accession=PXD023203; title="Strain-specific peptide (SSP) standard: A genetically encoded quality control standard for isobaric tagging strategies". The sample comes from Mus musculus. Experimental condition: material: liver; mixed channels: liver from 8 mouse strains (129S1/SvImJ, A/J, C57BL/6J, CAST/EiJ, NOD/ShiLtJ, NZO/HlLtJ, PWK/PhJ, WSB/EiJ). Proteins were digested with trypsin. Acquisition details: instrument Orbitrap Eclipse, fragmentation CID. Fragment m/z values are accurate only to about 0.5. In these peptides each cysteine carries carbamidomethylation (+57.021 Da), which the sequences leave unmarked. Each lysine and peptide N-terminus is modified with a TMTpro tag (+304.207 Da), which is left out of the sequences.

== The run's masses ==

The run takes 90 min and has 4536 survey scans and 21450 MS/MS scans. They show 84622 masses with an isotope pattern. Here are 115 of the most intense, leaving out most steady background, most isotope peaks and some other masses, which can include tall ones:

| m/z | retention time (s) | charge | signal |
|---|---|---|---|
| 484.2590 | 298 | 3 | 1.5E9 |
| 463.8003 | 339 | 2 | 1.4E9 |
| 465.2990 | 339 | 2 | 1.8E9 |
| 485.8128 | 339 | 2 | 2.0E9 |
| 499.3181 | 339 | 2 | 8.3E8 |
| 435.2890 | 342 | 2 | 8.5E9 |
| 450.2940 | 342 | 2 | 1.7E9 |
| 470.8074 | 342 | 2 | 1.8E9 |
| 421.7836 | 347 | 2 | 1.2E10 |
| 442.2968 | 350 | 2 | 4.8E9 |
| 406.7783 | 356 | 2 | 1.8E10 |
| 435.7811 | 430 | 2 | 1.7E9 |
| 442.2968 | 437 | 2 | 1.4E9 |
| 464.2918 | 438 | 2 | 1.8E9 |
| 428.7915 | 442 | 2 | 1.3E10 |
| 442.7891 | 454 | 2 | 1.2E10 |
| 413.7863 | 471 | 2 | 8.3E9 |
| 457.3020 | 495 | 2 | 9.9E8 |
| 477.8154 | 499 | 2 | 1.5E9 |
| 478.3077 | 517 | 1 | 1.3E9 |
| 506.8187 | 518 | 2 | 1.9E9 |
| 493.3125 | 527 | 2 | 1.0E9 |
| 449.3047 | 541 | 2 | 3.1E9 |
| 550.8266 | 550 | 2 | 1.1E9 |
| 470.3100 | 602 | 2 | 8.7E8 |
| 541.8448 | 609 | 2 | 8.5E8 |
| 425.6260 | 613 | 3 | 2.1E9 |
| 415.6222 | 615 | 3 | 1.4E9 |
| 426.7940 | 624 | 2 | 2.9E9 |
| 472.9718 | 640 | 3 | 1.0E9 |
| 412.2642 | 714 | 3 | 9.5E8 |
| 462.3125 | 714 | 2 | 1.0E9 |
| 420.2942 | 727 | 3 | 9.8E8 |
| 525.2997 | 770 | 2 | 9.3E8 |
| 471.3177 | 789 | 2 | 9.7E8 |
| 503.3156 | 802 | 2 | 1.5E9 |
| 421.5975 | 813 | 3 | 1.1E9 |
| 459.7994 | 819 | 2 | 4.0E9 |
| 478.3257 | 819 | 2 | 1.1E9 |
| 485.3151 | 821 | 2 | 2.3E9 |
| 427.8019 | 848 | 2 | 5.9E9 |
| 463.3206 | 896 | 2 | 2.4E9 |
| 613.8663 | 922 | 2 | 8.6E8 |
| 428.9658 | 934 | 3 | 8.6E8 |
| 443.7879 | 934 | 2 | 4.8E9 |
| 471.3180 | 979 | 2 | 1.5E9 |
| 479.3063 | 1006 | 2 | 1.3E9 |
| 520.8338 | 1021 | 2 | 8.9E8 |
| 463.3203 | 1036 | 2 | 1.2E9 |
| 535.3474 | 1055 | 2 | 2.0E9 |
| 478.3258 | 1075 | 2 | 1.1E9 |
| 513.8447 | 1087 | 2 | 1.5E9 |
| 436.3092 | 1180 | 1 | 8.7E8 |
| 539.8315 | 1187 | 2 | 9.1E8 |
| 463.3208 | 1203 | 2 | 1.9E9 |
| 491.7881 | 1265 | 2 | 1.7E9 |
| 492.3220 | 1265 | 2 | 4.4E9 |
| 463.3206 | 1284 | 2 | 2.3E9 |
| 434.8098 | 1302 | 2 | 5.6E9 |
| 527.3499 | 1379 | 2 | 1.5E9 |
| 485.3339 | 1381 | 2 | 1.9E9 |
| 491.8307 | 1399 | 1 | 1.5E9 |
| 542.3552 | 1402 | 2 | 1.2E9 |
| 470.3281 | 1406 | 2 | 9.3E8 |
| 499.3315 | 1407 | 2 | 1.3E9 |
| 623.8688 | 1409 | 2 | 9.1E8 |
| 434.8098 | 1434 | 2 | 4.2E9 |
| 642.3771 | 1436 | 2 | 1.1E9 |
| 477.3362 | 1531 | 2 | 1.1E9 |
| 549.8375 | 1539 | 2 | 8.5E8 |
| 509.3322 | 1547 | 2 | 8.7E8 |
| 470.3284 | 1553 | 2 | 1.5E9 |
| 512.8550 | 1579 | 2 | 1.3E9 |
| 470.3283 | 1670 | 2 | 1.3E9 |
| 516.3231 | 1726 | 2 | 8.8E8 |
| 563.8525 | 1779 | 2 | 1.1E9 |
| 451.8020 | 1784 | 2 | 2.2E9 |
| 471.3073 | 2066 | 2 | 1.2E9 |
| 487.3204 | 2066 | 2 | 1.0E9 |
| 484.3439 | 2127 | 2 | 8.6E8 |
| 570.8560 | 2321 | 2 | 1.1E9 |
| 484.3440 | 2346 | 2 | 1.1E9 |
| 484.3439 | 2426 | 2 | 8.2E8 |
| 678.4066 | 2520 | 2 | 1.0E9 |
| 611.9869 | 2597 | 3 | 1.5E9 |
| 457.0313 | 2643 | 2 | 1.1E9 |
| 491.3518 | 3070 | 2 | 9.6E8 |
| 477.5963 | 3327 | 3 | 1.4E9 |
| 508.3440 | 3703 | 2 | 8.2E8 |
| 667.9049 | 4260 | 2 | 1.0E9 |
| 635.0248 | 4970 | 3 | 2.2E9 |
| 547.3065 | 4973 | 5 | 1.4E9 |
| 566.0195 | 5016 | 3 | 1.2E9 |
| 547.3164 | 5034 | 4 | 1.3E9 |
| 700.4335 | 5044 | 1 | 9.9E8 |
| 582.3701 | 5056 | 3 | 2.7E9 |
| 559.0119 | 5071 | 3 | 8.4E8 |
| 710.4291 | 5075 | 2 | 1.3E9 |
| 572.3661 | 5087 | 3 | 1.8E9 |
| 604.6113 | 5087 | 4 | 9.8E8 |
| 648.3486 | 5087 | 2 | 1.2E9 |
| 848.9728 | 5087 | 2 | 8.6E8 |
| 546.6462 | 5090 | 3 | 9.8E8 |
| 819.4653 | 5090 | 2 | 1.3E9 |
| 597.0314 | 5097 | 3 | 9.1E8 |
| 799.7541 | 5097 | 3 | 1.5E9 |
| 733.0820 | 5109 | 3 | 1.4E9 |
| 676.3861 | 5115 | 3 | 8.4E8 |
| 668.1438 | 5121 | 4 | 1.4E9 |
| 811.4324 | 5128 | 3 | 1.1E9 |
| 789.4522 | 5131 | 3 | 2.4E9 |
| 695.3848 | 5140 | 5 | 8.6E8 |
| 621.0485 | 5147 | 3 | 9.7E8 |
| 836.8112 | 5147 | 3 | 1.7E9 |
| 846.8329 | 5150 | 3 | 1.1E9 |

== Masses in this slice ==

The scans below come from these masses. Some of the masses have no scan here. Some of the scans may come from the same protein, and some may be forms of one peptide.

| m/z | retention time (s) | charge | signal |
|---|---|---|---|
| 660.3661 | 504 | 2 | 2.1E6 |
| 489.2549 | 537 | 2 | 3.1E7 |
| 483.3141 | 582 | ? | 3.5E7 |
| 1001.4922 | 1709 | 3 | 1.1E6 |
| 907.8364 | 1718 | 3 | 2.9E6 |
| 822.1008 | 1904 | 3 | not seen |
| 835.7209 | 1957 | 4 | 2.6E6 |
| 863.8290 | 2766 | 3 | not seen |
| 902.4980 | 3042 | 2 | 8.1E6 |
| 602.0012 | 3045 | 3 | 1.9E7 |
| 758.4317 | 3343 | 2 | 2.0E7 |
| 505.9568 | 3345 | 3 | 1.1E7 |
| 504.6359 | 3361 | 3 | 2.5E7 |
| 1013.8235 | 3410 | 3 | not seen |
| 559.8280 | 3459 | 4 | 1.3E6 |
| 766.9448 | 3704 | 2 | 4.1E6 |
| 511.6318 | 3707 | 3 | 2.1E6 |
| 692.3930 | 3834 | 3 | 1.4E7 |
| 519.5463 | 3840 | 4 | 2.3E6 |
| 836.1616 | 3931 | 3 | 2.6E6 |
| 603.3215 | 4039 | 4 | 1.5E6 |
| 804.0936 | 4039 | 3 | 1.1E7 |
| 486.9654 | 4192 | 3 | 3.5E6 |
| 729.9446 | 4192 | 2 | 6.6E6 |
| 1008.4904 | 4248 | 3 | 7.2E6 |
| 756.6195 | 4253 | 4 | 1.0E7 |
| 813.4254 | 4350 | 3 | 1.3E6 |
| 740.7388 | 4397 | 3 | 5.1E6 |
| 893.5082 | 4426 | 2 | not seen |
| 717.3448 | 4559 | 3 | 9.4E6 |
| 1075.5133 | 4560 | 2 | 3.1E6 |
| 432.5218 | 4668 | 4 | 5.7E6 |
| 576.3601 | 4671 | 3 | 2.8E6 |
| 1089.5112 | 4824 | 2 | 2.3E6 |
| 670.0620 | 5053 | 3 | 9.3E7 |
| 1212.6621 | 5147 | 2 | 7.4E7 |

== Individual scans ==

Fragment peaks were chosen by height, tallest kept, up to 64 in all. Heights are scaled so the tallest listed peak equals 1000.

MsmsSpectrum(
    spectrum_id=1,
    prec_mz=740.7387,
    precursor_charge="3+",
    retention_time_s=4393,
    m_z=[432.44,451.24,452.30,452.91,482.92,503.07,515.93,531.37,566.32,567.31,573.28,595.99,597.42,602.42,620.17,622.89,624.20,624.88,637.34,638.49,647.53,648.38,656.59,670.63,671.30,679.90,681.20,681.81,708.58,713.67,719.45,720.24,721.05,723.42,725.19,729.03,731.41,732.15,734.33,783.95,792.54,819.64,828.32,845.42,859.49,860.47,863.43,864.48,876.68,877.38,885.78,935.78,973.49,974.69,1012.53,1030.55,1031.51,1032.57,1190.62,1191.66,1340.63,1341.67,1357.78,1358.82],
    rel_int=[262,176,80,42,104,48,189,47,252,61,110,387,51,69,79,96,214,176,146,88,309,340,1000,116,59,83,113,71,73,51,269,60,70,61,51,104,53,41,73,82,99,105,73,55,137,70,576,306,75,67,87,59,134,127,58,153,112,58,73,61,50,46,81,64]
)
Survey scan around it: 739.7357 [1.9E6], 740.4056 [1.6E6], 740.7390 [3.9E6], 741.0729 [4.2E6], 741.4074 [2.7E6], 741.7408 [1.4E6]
Hits:
* IIAEGANGPT(fo)TPEADK (confidence 0.55)
* IIAEGANGPTT(fo)PEADK (confidence 0.35)
Peak identities (best match): y1 +K at 451.24 | y2 +D at 566.32 | y3 +A at 637.34 | y5 +PE at 863.43 | y5++ at 432.44 | y6++ +T at 482.92 | y8 +PT(fo) at 1190.62 | y8++ at 595.99 | y9++ +G at 624.20 | y10++ +N at 681.20 | b2 +II at 531.37 | b3 +A at 602.42 | b4 +E at 731.41 | b6 +GA at 859.49 | b7 +N at 973.49 | b8 +G at 1030.55 | b8++ at 515.93 | b11 +PT(fo)T at 1357.78 | b13++ +PE at 792.54 | b15++ +AD at 885.78 | b8-H2O at 1012.53 | b11-NH3 at 1340.63 | y2 M+1 at 567.31 | b6 M+1 at 860.47 | y5 M+1 at 864.48 | b8 M+1 at 1031.51 | y8 M+1 at 1191.66 | b11-NH3 M+1 at 1341.67 | b11 M+1 at 1358.82

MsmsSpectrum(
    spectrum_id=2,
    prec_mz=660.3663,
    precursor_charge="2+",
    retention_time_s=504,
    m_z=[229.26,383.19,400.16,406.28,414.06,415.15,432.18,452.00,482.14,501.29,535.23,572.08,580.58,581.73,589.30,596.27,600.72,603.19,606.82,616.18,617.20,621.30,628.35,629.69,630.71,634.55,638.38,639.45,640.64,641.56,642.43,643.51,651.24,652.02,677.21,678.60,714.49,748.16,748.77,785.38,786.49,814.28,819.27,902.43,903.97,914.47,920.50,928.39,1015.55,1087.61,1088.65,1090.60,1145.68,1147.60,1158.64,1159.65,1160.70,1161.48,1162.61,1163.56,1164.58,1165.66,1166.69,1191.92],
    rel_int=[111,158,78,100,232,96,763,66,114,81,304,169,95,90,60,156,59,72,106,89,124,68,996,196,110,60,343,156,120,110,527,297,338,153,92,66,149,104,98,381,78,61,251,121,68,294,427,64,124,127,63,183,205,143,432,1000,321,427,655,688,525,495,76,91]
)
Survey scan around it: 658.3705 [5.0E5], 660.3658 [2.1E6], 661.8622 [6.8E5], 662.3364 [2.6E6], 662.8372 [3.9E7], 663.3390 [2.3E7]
Hits:
* TEAAAATPQR (confidence 0.99)
Peak identities: y3 +PQR at 400.16 | y4 +T at 501.29 | y5 +A at 572.08 | y7 +AA at 714.49 | y8 +A at 785.38 | y9 +E at 914.47 | b1 +T at 406.28 | b2 +E at 535.23 | b4 +AA at 677.21 | b6 +AA at 819.27 | b7 +T at 920.50 | b9 +PQ at 1145.68 | y3-NH3 at 383.19 | b3-NH3 at 589.30 | b7-H2O at 902.43 | precursor-H2O++ at 651.24 | y8 M+1 at 786.49

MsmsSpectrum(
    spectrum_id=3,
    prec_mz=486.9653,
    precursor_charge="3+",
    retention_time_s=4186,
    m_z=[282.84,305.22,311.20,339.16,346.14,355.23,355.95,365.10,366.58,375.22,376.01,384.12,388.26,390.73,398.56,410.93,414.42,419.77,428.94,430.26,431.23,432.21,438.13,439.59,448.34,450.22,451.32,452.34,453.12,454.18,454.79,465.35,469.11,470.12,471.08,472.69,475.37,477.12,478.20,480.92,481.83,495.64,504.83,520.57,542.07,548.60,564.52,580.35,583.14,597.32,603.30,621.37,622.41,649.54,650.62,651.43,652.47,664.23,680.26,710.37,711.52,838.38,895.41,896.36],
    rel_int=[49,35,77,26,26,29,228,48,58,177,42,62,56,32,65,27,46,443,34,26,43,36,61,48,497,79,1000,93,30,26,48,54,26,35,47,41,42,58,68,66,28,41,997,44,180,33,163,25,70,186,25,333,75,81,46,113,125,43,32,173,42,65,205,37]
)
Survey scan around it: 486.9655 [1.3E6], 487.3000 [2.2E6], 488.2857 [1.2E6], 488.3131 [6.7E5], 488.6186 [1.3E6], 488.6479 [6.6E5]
Hits:
* EYIQGLK (confidence 0.98)
Peak identities: y1 +K at 451.32 | y2 +L at 564.52 | y3 +G at 621.37 | y4++ +Q at 375.22 | b2 +EY at 597.32 | b3 +I at 710.37 | b3++ at 355.95 | b4 +Q at 838.38 | b4++ at 419.77 | b5 +G at 895.41 | b5++ at 448.34 | b6++ +L at 504.83 | y1 M+1 at 452.34 | y3 M+1 at 622.41 | b3 M+1 at 711.52 | b5 M+1 at 896.36

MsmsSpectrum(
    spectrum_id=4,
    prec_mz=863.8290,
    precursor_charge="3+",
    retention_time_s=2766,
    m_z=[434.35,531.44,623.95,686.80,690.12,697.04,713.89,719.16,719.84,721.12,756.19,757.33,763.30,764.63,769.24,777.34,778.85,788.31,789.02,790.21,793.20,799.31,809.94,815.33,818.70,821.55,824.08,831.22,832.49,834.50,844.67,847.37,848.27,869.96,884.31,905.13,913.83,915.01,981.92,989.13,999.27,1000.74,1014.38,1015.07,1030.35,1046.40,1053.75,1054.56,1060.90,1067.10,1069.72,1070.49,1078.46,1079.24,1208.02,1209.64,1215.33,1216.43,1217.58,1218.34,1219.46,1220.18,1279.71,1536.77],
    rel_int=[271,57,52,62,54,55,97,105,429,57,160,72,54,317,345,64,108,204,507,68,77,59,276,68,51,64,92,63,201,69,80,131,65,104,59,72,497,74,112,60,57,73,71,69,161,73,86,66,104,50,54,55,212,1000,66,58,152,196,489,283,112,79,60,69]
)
Hits:
* EPPPVTQPENKPESK (confidence 0.99)
Peak identities: y4 at 764.63 | y8 at 1536.77 | y8++ at 769.24 | y12++ at 981.92 | y13++ +P at 1030.35 | y14++ +P at 1078.46 | b1 +E at 434.35 | b2 +P at 531.44 | b7 at 1053.75 | b9 +PE at 1279.71 | b11++ +NK at 913.83 | y9-H2O++ at 824.08 | b7 M+1 at 1054.56

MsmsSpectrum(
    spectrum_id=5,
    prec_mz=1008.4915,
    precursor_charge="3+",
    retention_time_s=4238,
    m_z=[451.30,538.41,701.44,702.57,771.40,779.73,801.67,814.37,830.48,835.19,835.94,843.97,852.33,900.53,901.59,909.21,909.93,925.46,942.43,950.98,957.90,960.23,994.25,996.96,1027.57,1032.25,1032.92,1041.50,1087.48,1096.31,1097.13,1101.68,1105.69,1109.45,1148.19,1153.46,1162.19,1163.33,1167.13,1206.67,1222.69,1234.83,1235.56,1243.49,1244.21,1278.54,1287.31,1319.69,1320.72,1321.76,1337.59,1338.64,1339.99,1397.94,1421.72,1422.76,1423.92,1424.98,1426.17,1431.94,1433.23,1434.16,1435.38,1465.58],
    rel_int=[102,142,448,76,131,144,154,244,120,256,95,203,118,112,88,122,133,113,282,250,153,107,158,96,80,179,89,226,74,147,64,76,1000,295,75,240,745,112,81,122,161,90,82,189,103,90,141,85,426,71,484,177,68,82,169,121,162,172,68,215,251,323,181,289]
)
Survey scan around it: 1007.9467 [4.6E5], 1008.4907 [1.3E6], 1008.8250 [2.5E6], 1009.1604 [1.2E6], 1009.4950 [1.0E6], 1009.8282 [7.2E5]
Hits:
* EQEMGDDLDQHTNTYQIYSK (confidence 0.99)
Peak identities: y1 +K at 451.30 | y2 +S at 538.41 | y3 +Y at 701.44 | y4 +I at 814.37 | y5 +Q at 942.43 | y7 +TY at 1206.67 | y8 +N at 1320.72 | y9 +T at 1421.72 | y13++ at 957.90 | y16++ +GDD at 1101.68 | y17++ +M at 1167.13 | b7 at 1109.45 | b9 +LD at 1337.59 | b10 +Q at 1465.58 | b12++ +HT at 852.33 | b14++ +NT at 960.23 | b15++ +Y at 1041.50 | b17++ +QI at 1162.19 | b18++ +Y at 1243.49 | b19++ +S at 1287.31 | y6-H2O at 1087.48 | b13-H2O++ at 900.53 | b14-H2O++ at 950.98 | y6 or b16++ at 1105.69 | b8 or y18-H2O++ at 1222.69 | y3 M+1 at 702.57 | y8 M+1 at 1321.76 | b9 M+1 at 1338.64 | y9 M+1 at 1422.76

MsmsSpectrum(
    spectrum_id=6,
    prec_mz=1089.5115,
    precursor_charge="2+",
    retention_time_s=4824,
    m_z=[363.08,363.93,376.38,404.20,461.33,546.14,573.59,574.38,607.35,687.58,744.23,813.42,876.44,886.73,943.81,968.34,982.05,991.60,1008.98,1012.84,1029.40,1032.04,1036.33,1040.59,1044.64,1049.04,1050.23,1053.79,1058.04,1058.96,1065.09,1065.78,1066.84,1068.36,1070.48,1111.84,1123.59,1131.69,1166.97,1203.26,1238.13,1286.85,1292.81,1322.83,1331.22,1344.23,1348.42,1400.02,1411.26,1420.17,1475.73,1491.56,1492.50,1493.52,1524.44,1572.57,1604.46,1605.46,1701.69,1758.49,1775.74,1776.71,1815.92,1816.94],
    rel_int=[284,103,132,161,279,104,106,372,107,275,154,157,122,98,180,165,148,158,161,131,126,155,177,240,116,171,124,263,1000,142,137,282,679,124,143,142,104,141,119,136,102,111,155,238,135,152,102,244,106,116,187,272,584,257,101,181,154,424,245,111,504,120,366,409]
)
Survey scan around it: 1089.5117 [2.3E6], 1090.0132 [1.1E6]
Hits:
* VGLIGSCT(fo)NSSYEDMGR (confidence 0.30)
* VGLIGSCTNS(fo)SYEDMGR (confidence 0.30)
* VGLIGSCTNSS(fo)YEDMGR (confidence 0.30)
* something unlisted (confidence 0.10)
Peak identities (best match): y3 +MGR at 363.08 | y5 +ED at 607.35 | y9 at 1058.04 | y13 at 1491.56 | y14 +I at 1604.46 | b1 +V at 404.20 | b2 +G at 461.33 | b3 +L at 574.38 | b4 +I at 687.58 | b7 +GSC at 991.60 | b14 at 1815.92 | b6-H2O at 813.42 | a1 at 376.38 | y9 M+1 at 1058.96 | b14 M+1 at 1816.94

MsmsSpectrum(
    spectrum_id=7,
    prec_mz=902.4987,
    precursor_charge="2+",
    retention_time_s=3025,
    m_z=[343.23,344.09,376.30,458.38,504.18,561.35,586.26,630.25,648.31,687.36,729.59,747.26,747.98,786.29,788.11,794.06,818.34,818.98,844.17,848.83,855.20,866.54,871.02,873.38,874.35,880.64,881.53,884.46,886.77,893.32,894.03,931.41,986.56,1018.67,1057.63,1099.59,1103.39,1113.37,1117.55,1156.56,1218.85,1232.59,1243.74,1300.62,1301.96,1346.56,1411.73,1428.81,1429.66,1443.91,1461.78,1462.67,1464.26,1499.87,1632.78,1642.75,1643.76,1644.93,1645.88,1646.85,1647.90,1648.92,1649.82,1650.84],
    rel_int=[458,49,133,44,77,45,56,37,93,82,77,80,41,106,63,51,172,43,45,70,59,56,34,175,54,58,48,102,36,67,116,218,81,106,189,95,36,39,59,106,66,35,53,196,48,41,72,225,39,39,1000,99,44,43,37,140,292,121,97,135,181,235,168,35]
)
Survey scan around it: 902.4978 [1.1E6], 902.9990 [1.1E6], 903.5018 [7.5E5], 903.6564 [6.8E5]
Hits:
* AQGSVALSVTQDPAR (confidence 0.99)
Peak identities: y3 +PAR at 343.23 | y4 +D at 458.38 | y5 +Q at 586.26 | y6 +T at 687.36 | y7 +V at 786.29 | y8 +S at 873.38 | y9 +L at 986.56 | y10 +A at 1057.63 | y11 +V at 1156.56 | y12 +S at 1243.74 | y13 +G at 1300.62 | y14 +Q at 1428.81 | b1 +A at 376.30 | b2 +Q at 504.18 | b3 +G at 561.35 | b4 +S at 648.31 | b5 +V at 747.26 | b6 +A at 818.34 | b7 +L at 931.41 | b8 +S at 1018.67 | b9 +V at 1117.55 | b10 +T at 1218.85 | b11 +Q at 1346.56 | b12 +D at 1461.78 | y14-NH3 at 1411.73 | b4-H2O at 630.25 | b9-H2O at 1099.59 | b12-H2O at 1443.91 | y8 M+1 at 874.35 | y14 M+1 at 1429.66 | b12 M+1 at 1462.67

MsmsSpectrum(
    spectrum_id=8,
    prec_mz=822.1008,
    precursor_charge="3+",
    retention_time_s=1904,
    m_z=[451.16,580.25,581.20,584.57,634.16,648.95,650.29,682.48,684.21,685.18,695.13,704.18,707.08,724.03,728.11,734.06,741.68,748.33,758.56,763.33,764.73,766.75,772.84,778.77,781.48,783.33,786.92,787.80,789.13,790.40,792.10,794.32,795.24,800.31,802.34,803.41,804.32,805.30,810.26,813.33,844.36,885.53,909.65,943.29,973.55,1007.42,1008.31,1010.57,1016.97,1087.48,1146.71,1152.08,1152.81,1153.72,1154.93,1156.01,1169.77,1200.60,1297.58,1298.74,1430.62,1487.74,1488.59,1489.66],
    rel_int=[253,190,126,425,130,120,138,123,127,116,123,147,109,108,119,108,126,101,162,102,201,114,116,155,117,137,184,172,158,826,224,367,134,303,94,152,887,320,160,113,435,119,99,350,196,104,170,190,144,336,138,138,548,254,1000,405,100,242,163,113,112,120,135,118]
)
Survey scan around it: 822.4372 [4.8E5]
Hits:
* EGKEDEASTDVDEK (confidence 0.99)
Peak identities: y1 +K at 451.16 | y2 +E at 580.25 | y4 +VD at 794.32 | y6 +TD at 1010.57 | y9 +EAS at 1297.58 | y10++ +D at 707.08 | b6++ at 648.95 | b7++ +A at 684.21 | b8++ +S at 728.11 | b9++ +T at 778.77 | b11++ +DV at 885.53 | b12++ +D at 943.29 | y8++ or b5++ at 584.57 | y4 M+1 at 795.24 | y9 M+1 at 1298.74

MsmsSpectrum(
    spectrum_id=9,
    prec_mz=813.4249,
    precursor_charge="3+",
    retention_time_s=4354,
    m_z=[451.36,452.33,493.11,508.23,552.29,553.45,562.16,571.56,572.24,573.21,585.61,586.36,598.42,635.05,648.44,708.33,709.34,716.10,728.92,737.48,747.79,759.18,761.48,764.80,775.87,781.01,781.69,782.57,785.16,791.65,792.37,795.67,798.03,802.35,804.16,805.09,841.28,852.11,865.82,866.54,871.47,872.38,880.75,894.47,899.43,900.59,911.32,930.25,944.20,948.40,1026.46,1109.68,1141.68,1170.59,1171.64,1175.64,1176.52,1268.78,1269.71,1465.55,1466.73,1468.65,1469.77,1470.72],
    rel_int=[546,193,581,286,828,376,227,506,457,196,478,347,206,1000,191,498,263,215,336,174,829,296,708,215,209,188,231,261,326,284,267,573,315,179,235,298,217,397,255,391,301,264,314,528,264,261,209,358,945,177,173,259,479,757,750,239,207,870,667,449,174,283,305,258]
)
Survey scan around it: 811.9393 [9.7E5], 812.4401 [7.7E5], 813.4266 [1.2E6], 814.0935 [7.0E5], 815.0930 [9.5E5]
Hits: no peptide assigned

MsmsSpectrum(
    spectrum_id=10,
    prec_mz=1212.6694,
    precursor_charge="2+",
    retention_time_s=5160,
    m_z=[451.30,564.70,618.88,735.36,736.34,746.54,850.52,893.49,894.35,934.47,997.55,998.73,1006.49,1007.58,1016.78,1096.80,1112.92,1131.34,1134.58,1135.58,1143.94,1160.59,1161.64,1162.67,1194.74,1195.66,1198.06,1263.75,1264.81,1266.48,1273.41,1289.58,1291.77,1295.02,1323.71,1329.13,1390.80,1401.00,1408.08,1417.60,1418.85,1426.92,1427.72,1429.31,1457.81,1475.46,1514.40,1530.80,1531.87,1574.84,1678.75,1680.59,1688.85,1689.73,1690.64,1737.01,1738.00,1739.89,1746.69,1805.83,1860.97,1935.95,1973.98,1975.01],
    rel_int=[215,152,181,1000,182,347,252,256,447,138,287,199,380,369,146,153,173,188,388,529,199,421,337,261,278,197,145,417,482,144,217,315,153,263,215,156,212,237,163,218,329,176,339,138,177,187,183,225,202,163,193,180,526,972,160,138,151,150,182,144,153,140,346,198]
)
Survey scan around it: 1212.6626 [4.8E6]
Hits:
* ALEQFLQ(deam)EYFDGNLK (confidence 0.70)
* ALEQFLQEYFDGNLK with an M+1 precursor (confidence 0.15)
* something unlisted (confidence 0.15)
Peak identities (best match): y1 +K at 451.30 | y4 +GNL at 735.36 | y5 +D at 850.52 | y6 +F at 997.55 | y7 +Y at 1160.59 | y8 +E at 1289.58 | y9 +Q(deam) at 1418.85 | y11 +FL at 1678.75 | y13 +EQ at 1935.95 | b4 at 746.54 | b5 +F at 893.49 | b6 +L at 1006.49 | b7 +Q(deam) at 1135.58 | b8 +E at 1264.81 | b9 +Y at 1427.72 | b10 +F at 1574.84 | b11 +D at 1689.73 | b12 +G at 1746.69 | b13 +N at 1860.97 | b14 +L at 1973.98 | y4 M+1 at 736.34 | y6 M+1 at 998.73 | y7 M+1 at 1161.64 | b11 M+1 at 1690.64 | b14 M+1 at 1975.01

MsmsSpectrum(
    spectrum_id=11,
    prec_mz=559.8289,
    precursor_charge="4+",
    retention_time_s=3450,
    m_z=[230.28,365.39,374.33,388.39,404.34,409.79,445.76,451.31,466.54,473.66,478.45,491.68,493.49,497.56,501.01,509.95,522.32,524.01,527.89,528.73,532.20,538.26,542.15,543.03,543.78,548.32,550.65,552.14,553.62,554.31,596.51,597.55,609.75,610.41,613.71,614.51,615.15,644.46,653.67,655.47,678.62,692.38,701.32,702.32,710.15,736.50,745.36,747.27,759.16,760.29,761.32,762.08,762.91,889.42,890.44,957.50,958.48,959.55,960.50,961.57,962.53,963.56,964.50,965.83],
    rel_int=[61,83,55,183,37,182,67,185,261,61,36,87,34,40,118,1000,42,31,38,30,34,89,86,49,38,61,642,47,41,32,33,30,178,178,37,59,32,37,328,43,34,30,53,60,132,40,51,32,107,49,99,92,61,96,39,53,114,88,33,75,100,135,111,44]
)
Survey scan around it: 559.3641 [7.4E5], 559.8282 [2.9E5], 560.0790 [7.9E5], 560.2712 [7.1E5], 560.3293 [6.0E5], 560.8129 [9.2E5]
Hits:
* AQGSVALSVTQDPARK (confidence 0.99)
Peak identities: y1 +K at 451.31 | y4++ +PAR at 388.39 | y9++ at 653.67 | y10++ +L at 710.15 | b6++ at 409.79 | b7++ +L at 466.54 | b8++ +S at 509.95 | b9-H2O++ at 550.65 | y8++ or b10++ at 609.75

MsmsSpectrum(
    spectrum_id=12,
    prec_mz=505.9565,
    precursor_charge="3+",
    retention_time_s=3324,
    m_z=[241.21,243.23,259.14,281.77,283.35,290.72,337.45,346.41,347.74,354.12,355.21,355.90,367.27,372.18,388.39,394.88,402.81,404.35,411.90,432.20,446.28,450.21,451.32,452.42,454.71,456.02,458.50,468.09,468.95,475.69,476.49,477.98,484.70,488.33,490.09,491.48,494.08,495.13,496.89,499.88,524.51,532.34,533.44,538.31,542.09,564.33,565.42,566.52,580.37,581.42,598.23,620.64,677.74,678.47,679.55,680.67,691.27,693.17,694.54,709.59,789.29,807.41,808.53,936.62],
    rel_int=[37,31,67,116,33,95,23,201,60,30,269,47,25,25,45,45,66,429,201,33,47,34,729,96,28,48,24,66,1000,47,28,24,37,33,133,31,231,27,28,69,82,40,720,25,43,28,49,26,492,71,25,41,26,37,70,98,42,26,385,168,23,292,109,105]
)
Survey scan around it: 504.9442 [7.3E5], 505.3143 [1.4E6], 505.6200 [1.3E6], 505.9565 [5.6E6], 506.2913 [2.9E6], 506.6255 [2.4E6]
Hits:
* YPEIEEK (confidence 0.90)
Peak identities: y1 +K at 451.32 | y2 +E at 580.37 | y2++ at 290.72 | y3 +E at 709.59 | y3++ at 355.21 | y4++ +I at 411.90 | b2 +YP at 565.42 | b3 +E at 694.54 | b4 +I at 807.41 | b4++ at 404.35 | b5 +E at 936.62 | b5++ at 468.95 | b6++ +E at 533.44 | b6-H2O++ at 524.51 | y1 M+1 at 452.42 | y2 M+1 at 581.42 | b4 M+1 at 808.53

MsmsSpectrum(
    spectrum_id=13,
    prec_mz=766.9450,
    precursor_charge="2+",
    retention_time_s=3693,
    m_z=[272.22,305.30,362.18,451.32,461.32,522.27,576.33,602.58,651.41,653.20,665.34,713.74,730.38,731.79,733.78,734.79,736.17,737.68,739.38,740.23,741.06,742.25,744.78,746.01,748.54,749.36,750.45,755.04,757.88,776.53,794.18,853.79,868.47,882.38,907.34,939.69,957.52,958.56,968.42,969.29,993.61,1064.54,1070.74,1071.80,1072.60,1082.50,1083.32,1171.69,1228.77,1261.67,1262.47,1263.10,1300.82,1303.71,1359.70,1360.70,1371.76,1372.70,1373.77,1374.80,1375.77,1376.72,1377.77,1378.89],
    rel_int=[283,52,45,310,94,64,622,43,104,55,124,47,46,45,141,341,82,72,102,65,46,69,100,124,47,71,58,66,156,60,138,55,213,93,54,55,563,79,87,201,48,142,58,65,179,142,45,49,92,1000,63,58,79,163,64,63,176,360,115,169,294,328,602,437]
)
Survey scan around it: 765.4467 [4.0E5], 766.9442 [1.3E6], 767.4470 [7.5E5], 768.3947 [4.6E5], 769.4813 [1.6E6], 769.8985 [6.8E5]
Hits:
* GVDYETLK (confidence 0.99)
Peak identities: y1 +K at 451.32 | y3 +TL at 665.34 | y4 +E at 794.18 | y5 +Y at 957.52 | y6 +D at 1072.60 | y7 +V at 1171.69 | b1 +G at 362.18 | b2 +V at 461.32 | b3 +D at 576.33 | b4 +Y at 739.38 | b5 +E at 868.47 | b6 +T at 969.29 | b7 +L at 1082.50 | y4-H2O at 776.53 | y5-H2O at 939.69 | b7-H2O at 1064.54 | precursor-H2O++ at 757.88 | y5 M+1 at 958.56 | b7 M+1 at 1083.32

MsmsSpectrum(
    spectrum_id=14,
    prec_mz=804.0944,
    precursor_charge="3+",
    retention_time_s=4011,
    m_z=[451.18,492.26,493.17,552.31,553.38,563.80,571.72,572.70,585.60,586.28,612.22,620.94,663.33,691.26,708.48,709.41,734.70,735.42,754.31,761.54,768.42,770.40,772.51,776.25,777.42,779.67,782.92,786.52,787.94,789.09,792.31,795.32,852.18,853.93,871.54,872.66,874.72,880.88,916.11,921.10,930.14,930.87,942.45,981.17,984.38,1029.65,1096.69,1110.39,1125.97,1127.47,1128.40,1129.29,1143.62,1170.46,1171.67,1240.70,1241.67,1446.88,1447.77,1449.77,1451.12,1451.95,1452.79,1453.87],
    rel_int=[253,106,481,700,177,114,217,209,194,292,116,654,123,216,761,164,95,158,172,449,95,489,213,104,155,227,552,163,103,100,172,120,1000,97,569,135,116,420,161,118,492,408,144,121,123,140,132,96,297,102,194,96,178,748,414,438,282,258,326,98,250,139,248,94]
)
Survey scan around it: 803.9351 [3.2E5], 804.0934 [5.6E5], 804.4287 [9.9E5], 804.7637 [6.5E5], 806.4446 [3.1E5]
Hits:
* GVHAEEGWPNSAYGVTK (confidence 0.99)
Peak identities: y1 +K at 451.18 | y2 +T at 552.31 | y4 +GV at 708.48 | y5 +Y at 871.54 | y6 +A at 942.45 | y7 +S at 1029.65 | y8 +N at 1143.62 | y9 +P at 1240.70 | y9++ at 620.94 | b7 at 984.38 | b7++ at 493.17 | b8 +W at 1170.46 | b8++ at 586.28 | b10++ +PN at 691.26 | b11++ +S at 734.70 | b12++ +A at 770.40 | b13++ +Y at 852.18 | b14++ +G at 880.88 | b15++ +V at 930.14 | b12-H2O++ at 761.54 | b15-H2O++ at 921.10 | y2 M+1 at 553.38 | y4 M+1 at 709.41 | y5 M+1 at 872.66 | y9 M+1 at 1241.67

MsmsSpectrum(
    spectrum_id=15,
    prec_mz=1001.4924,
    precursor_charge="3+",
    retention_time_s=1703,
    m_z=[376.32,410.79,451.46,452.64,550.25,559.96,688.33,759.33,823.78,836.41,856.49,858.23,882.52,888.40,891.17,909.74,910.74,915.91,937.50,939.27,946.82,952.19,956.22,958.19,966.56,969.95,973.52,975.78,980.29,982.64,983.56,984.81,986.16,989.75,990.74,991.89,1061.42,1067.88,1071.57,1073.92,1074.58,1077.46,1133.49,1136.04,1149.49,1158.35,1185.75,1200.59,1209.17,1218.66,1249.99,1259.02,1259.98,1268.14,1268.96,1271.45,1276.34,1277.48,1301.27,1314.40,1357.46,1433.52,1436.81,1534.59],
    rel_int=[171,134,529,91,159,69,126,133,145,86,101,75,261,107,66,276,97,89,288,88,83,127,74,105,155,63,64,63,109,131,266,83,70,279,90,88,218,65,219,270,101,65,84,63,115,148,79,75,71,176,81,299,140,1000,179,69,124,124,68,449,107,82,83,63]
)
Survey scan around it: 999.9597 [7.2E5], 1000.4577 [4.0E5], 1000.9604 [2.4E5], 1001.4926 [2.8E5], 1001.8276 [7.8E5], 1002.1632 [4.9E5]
Hits:
* APNTPASGANGDGSM(ox)S(fo)QTQSGSTVK (confidence 0.10)
* APNTPASGANGDGS(fo)M(ox)SQTQSGSTVK (confidence 0.10)
* APNTPASGANGDGSM(ox)SQTQSGS(fo)TVK (confidence 0.05)
* APNTPASGANGDGSM(ox)SQT(fo)QSGSTVK (confidence 0.05)
* something unlisted (confidence 0.70)
Peak identities (best match): y1 +K at 451.46 | y2 +V at 550.25 | y13++ at 823.78 | y15++ +GD at 909.74 | y16++ +N at 966.56 | y19++ +SGA at 1073.92 | y21++ +PA at 1158.35 | y24++ +PNT at 1314.40 | b1 +A at 376.32 | b4 +PNT at 688.33 | b6 +PA at 856.49 | b9 +SGA at 1071.57 | b10 +N at 1185.75 | b12 +GD at 1357.46 | b17++ at 946.82 | b19++ +TQ at 1061.42 | b21++ +SG at 1133.49 | b8-H2O at 982.64 | b8-NH3 at 983.56 | b17-H2O++ at 937.50 | y6 or b16++ at 882.52 | y1 M+1 at 452.64

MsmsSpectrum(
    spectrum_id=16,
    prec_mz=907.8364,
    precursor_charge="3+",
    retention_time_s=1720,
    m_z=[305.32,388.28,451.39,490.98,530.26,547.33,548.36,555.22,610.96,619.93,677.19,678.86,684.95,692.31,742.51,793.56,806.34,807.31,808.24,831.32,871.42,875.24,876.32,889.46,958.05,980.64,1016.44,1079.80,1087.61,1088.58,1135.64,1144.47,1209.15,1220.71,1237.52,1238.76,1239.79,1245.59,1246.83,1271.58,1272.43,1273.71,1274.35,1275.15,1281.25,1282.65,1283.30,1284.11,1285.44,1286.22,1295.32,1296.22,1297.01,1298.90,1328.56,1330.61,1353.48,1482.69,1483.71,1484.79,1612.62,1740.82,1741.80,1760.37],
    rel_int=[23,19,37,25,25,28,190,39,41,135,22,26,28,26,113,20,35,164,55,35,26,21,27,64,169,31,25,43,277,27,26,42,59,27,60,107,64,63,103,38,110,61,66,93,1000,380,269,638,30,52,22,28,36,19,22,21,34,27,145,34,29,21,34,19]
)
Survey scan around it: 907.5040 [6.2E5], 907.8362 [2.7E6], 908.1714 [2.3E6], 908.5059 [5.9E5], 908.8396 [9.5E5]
Hits:
* EEEDKEDEEKPK (confidence 0.99)
Peak identities: y1 +K at 451.39 | y2 +P at 548.36 | y3 +K at 980.64 | y3++ at 490.98 | y5 +EE at 1238.76 | y5++ at 619.93 | y7 +ED at 1482.69 | y8++ +K at 958.05 | b3 +EEE at 692.31 | b4 +D at 807.31 | b6++ +KE at 684.95 | b7 +D at 1483.71 | b7++ at 742.51 | b9 +EE at 1741.80 | b9++ at 871.42 | b10++ +K at 1087.61 | y2-H2O at 530.26 | y5-H2O at 1220.71 | y11-H2O++ at 1135.64 | b4 M+1 at 808.24 | b7 M+1 at 1484.79

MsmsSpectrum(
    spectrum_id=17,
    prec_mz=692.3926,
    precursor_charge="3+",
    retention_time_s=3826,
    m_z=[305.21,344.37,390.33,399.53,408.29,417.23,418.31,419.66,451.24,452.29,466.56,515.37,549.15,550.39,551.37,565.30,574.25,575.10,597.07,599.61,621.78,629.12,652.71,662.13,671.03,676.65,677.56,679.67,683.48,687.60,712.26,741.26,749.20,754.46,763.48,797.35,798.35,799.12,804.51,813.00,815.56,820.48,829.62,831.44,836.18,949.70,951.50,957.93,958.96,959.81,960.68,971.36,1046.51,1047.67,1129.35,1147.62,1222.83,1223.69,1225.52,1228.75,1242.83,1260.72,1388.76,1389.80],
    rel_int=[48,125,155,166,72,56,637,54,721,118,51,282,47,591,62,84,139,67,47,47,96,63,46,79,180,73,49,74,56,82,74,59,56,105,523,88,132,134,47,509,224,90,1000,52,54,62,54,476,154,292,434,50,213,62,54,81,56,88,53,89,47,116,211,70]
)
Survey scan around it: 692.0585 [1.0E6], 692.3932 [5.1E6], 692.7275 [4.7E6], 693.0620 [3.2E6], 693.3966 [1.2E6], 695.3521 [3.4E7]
Hits:
* IPGEETDTIQHVK (confidence 0.99)
Peak identities: y1 +K at 451.24 | y2 +V at 550.39 | y3 +H at 687.60 | y3++ at 344.37 | y4 +Q at 815.56 | y4++ at 408.29 | y12++ at 829.62 | b1 +I at 418.31 | b7 at 1046.51 | b8 +T at 1147.62 | b8++ at 574.25 | b9 +I at 1260.72 | b10 +Q at 1388.76 | b11++ +H at 763.48 | b12++ +V at 813.00 | y12-H2O++ at 820.48 | b4-H2O at 683.48 | b8-H2O++ at 565.30 | b9-H2O++ at 621.78 | b11-H2O++ at 754.46 | a1 at 390.33 | b2 or y6++ at 515.37 | y1 M+1 at 452.29 | y2 M+1 at 551.37 | b7 M+1 at 1047.67 | b10 M+1 at 1389.80

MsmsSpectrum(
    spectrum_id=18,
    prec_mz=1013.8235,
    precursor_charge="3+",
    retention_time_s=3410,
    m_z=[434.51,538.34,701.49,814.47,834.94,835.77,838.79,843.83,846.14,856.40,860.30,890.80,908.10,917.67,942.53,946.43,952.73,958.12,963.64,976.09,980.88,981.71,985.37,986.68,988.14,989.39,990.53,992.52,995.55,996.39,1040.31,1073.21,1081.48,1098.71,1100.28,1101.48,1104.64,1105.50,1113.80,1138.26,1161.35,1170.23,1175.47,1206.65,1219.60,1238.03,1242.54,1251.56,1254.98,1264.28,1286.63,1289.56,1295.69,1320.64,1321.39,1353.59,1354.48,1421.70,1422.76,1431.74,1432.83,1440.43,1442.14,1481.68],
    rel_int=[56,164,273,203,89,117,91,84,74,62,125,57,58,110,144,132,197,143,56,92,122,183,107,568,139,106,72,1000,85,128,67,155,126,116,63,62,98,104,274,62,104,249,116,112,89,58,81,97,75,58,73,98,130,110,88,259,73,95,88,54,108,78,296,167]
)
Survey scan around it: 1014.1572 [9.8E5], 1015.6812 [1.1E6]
Relative to scan 5, this peptide measures about 16.00 Da heavier. Shared peaks include that scan's y2, y3, y4, y5, y7, y8, y9 and y13++. Moved by the same mass, divided by the ion's charge: that scan's b9 to 1353.59, b10 to 1481.68, b12++ to 860.30, b17++ to 1170.23, b18++ to 1251.56.
Hits:
* EQEM(ox)GDDLDQHTNTYQIYSK (confidence 0.99)
Peak identities: y2 +SK at 538.34 | y3 +Y at 701.49 | y4 +I at 814.47 | y5 +Q at 942.53 | y7 +TY at 1206.65 | y8 +N at 1320.64 | y9 +T at 1421.70 | y11++ +QH at 843.83 | y13++ +LD at 958.12 | y15++ +DD at 1073.21 | y17++ +M(ox)G at 1175.47 | b9 at 1353.59 | b10 +Q at 1481.68 | b12++ +HT at 860.30 | b13++ +N at 917.67 | b16++ +TYQ at 1113.80 | b17++ +I at 1170.23 | b18++ +Y at 1251.56 | b6-H2O at 992.52 | b16-H2O++ at 1104.64 | b18-H2O++ at 1242.54 | b9 M+1 at 1354.48 | y9 M+1 at 1422.76

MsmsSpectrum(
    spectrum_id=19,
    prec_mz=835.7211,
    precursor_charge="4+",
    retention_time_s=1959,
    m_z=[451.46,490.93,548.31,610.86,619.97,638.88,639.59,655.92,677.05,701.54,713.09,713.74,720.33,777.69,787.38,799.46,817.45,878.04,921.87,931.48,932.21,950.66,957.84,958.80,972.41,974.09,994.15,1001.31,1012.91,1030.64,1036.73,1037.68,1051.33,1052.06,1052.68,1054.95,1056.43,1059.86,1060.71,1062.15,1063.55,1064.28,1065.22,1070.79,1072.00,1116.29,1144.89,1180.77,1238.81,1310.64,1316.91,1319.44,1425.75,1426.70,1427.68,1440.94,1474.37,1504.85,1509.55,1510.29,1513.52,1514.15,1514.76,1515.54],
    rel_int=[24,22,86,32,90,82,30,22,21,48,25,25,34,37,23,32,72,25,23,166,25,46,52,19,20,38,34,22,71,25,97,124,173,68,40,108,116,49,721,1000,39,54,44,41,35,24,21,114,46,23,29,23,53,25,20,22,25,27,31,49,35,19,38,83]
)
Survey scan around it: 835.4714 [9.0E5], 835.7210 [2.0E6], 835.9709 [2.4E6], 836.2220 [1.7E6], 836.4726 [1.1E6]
Relative to scan 16, this peptide measures about 618.37 Da heavier. Shared peaks include that scan's y1, y2, y5 and y5++. Shifted by that mass, divided by the ion's charge: that scan's b3 to 1310.64 (b6 here), b4 to 1425.75 (b7 here), b6++ to 994.15 (b9++ here), b7++ to 1051.33 (b10++ here), b9++ to 1180.77 (b12++ here).
Hits:
* GEKEEEDKEDEEKPK (confidence 0.99)
Peak identities: y1 +K at 451.46 | y2 +P at 548.31 | y5 +EEK at 1238.81 | y5++ at 619.97 | y11++ at 1144.89 | b4 at 1052.68 | b6 +EE at 1310.64 | b6++ at 655.92 | b7 +D at 1425.75 | b9++ +KE at 994.15 | b10++ +D at 1051.33 | b11++ +E at 1116.29 | b12++ +E at 1180.77 | b13+++ +K at 931.48 | b7 M+1 at 1426.70

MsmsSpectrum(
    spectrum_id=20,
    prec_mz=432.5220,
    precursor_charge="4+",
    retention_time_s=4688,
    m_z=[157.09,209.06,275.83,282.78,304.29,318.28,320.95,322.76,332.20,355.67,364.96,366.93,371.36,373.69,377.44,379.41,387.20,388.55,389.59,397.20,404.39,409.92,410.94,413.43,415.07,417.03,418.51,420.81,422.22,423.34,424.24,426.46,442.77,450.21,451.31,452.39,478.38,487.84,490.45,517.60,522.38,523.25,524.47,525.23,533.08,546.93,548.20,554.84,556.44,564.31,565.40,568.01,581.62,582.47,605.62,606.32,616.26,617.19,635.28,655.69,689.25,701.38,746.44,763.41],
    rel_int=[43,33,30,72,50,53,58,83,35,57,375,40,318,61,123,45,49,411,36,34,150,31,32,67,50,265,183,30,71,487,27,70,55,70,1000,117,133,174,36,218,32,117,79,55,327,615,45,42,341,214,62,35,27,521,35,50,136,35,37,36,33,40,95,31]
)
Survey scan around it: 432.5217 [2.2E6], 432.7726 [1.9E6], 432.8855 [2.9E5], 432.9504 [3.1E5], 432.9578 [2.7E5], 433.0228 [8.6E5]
Hits:
* IVVHMAHALK (confidence 0.99)
Peak identities: y1 +K at 451.31 | y2 +L at 564.31 | y6++ at 487.84 | y7++ +H at 556.44 | y7+++ at 371.36 | y8+++ +V at 404.39 | b1 +I at 418.51 | b2 +V at 517.60 | b3 +V at 616.26 | b4++ +H at 377.44 | b6++ +MA at 478.38 | b7++ +H at 546.93 | b7+++ at 364.96 | b8++ +A at 582.47 | b8+++ at 388.55 | y1 M+1 at 452.39 | y2 M+1 at 565.40 | b3 M+1 at 617.19

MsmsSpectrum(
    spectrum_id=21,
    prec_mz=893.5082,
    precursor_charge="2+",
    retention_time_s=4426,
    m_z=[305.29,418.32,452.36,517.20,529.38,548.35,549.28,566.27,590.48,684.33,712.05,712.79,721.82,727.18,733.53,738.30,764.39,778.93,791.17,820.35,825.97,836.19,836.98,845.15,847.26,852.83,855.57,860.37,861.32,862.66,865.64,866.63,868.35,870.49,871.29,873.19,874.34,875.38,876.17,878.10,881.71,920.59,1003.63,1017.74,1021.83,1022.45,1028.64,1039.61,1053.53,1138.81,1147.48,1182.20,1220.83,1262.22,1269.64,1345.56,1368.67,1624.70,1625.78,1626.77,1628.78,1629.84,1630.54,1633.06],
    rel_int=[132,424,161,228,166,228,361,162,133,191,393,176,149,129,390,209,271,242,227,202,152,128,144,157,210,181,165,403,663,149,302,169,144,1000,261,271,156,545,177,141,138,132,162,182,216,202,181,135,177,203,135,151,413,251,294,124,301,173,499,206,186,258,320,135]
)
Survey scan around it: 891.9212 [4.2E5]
Hits:
* LVSESSDVVS(fo)K (confidence 0.90)
Peak identities: y2 +S(fo)K at 566.27 | y4 +VV at 764.39 | y7 +SSD at 1053.53 | y9 +SE at 1269.64 | y10 +V at 1368.67 | b1 +L at 418.32 | b2 +V at 517.20 | b4 +SE at 733.53 | b5 +S at 820.35 | b7 +SD at 1022.45 | b9 +VV at 1220.83 | y2-H2O at 548.35 | y2-NH3 at 549.28

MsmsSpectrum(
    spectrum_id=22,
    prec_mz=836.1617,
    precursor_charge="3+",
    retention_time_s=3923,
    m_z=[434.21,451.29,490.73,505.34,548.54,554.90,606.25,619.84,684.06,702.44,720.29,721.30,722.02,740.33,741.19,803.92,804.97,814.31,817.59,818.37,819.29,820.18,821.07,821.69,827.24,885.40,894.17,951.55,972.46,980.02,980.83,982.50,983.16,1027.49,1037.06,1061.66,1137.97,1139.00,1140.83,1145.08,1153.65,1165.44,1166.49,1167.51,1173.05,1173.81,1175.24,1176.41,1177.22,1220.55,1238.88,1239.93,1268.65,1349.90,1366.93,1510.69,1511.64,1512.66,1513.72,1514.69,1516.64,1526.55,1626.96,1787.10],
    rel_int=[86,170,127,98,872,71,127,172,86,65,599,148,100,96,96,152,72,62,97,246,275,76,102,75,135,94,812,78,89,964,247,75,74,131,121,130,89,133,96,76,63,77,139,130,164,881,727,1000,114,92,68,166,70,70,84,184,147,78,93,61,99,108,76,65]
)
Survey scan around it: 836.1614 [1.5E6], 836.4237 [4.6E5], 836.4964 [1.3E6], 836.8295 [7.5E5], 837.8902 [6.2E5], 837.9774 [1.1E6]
Hits:
* EATNPPIIQEEKPK (confidence 0.99)
Peak identities: y1 +K at 451.29 | y2 +P at 548.54 | y3++ +K at 490.73 | y5 +EE at 1238.88 | y5++ at 619.84 | y6 +Q at 1366.93 | y6++ at 684.06 | y7++ +I at 740.33 | y10 +PPI at 1787.10 | y10++ at 894.17 | y11++ +N at 951.55 | y13++ +AT at 1037.06 | b1 +E at 434.21 | b2 +A at 505.34 | b3 +T at 606.25 | b4 +N at 720.29 | b5 +P at 817.59 | b7 +PI at 1027.49 | b8 +I at 1140.83 | b9 +Q at 1268.65 | b11 +EE at 1526.55 | b12++ +K at 980.02 | y6-NH3 at 1349.90 | b4-H2O at 702.44 | b4 M+1 at 721.30

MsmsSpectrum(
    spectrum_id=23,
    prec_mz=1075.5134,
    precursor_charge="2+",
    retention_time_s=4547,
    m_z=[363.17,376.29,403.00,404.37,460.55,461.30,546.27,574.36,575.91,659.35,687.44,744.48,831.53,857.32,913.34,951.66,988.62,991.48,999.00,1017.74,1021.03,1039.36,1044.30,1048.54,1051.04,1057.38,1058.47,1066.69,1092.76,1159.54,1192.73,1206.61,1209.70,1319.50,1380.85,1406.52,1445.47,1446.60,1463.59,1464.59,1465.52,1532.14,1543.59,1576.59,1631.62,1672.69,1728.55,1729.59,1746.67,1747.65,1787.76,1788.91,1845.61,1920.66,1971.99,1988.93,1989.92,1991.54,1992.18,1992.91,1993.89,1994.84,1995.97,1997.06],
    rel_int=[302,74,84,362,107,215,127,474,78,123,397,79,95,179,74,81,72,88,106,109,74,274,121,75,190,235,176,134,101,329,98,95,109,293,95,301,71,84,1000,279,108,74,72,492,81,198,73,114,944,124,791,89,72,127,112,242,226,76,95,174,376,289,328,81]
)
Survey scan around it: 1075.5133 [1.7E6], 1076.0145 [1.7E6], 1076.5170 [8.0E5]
Hits:
* VGLIGSCTNSSYEDMGR (confidence 0.99)
Peak identities: y3 +MGR at 363.17 | y7 at 857.32 | y10 +TNS at 1159.54 | y11 +C at 1319.50 | y12 +S at 1406.52 | y13 +G at 1463.59 | y14 +I at 1576.59 | y16 +GL at 1746.67 | b1 +V at 404.37 | b2 +G at 461.30 | b3 +L at 574.36 | b4 +I at 687.44 | b5 +G at 744.48 | b6 +S at 831.53 | b7 +C at 991.48 | b9 +TN at 1206.61 | b11 +SS at 1380.85 | b12 +Y at 1543.59 | b14 +ED at 1787.76 | y13-H2O at 1445.47 | y13-NH3 at 1446.60 | a1 at 376.29 | a3 at 546.27 | y15-NH3 or b13 at 1672.69 | precursor-H2O++ at 1066.69 | y13 M+1 at 1464.59 | y16 M+1 at 1747.65 | b14 M+1 at 1788.91

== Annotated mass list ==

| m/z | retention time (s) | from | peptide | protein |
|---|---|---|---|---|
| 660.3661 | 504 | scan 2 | TEAAAATPQR | Bag3 |
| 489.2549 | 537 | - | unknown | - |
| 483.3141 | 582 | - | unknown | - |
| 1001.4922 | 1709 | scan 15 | APNTPASGANGDGSM(ox)S(fo)QTQSGSTVK (only a guess) | Protease 1 (P15636) of Achromobacter lyticus, a contaminant, if the peptide is right |
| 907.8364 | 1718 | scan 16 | EEEDKEDEEKPK | Hsp90ab1 |
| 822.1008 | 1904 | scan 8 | EGKEDEASTDVDEK | Slc16a1 |
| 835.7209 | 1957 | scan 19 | GEKEEEDKEDEEKPK | Hsp90ab1 |
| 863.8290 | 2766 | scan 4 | EPPPVTQPENKPESK | Bag3 |
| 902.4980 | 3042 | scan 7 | AQGSVALSVTQDPAR | Haao |
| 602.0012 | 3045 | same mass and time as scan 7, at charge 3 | AQGSVALSVTQDPAR | Haao |
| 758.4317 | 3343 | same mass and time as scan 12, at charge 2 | YPEIEEK | Cyp2e1 |
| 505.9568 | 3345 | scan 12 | YPEIEEK | Cyp2e1 |
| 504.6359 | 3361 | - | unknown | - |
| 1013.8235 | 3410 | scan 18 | EQEM(ox)GDDLDQHTNTYQIYSK | Gm4952 |
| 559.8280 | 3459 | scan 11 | AQGSVALSVTQDPARK | Haao |
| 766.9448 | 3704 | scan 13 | GVDYETLK | Retsat |
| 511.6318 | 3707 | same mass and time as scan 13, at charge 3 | GVDYETLK | Retsat |
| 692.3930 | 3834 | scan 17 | IPGEETDTIQHVK | Cpt1a |
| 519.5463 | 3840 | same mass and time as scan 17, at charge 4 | IPGEETDTIQHVK | Cpt1a |
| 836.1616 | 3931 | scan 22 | EATNPPIIQEEKPK | Pdia3 |
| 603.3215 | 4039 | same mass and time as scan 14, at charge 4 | GVHAEEGWPNSAYGVTK | Cbr1 |
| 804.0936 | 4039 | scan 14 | GVHAEEGWPNSAYGVTK | Cbr1 |
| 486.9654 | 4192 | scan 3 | EYIQGLK | Retsat |
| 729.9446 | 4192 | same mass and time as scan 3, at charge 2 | EYIQGLK | Retsat |
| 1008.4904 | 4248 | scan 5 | EQEMGDDLDQHTNTYQIYSK | Gm4952 |
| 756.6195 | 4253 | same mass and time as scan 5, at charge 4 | EQEMGDDLDQHTNTYQIYSK | Gm4952 |
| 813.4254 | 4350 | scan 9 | unknown | - |
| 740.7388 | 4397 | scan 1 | IIAEGANGPT(fo)TPEADK (site uncertain) | Glud1 |
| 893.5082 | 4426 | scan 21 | LVSESSDVVS(fo)K | Krt8 (or a close relative) |
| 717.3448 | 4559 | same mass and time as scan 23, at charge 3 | VGLIGSCTNSSYEDMGR | Aco2 |
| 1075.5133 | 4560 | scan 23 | VGLIGSCTNSSYEDMGR | Aco2 |
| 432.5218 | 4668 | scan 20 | IVVHMAHALK | Acat1 |
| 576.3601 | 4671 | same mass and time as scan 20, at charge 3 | IVVHMAHALK | Acat1 |
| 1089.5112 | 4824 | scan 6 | VGLIGSCT(fo)NSSYEDMGR (site uncertain) | Aco2 |
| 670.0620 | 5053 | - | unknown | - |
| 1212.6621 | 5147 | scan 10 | ALEQFLQ(deam)EYFDGNLK (uncertain) | Pdia3 |

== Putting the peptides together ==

- Scans 2 and 4: 2 peptides of BAG family molecular chaperone regulator 3 (Bag3, Q9JLV1). These scans cover residues 126-135 and 315-329 of its 577 residues.
- Scans 3 and 13: 2 peptides of All-trans-retinol 13,14-reductase (Retsat, Q64FW2). These scans cover residues 174-180 and 482-489 of its 609 residues.
- Scans 7 and 11: 2 peptides of 3-hydroxyanthranilate 3,4-dioxygenase (Haao, Q78JT3). These scans cover residues 267-282 of its 286 residues.
- Scans 10 and 22: 2 peptides of Protein disulfide-isomerase A3 (Pdia3, P27773). These scans cover residues 348-362 and 483-496 of its 505 residues.
- Scans 16 and 19: 2 peptides of Heat shock protein HSP 90-beta (Hsp90ab1, P11499). These scans cover residues 235-249 of its 724 residues.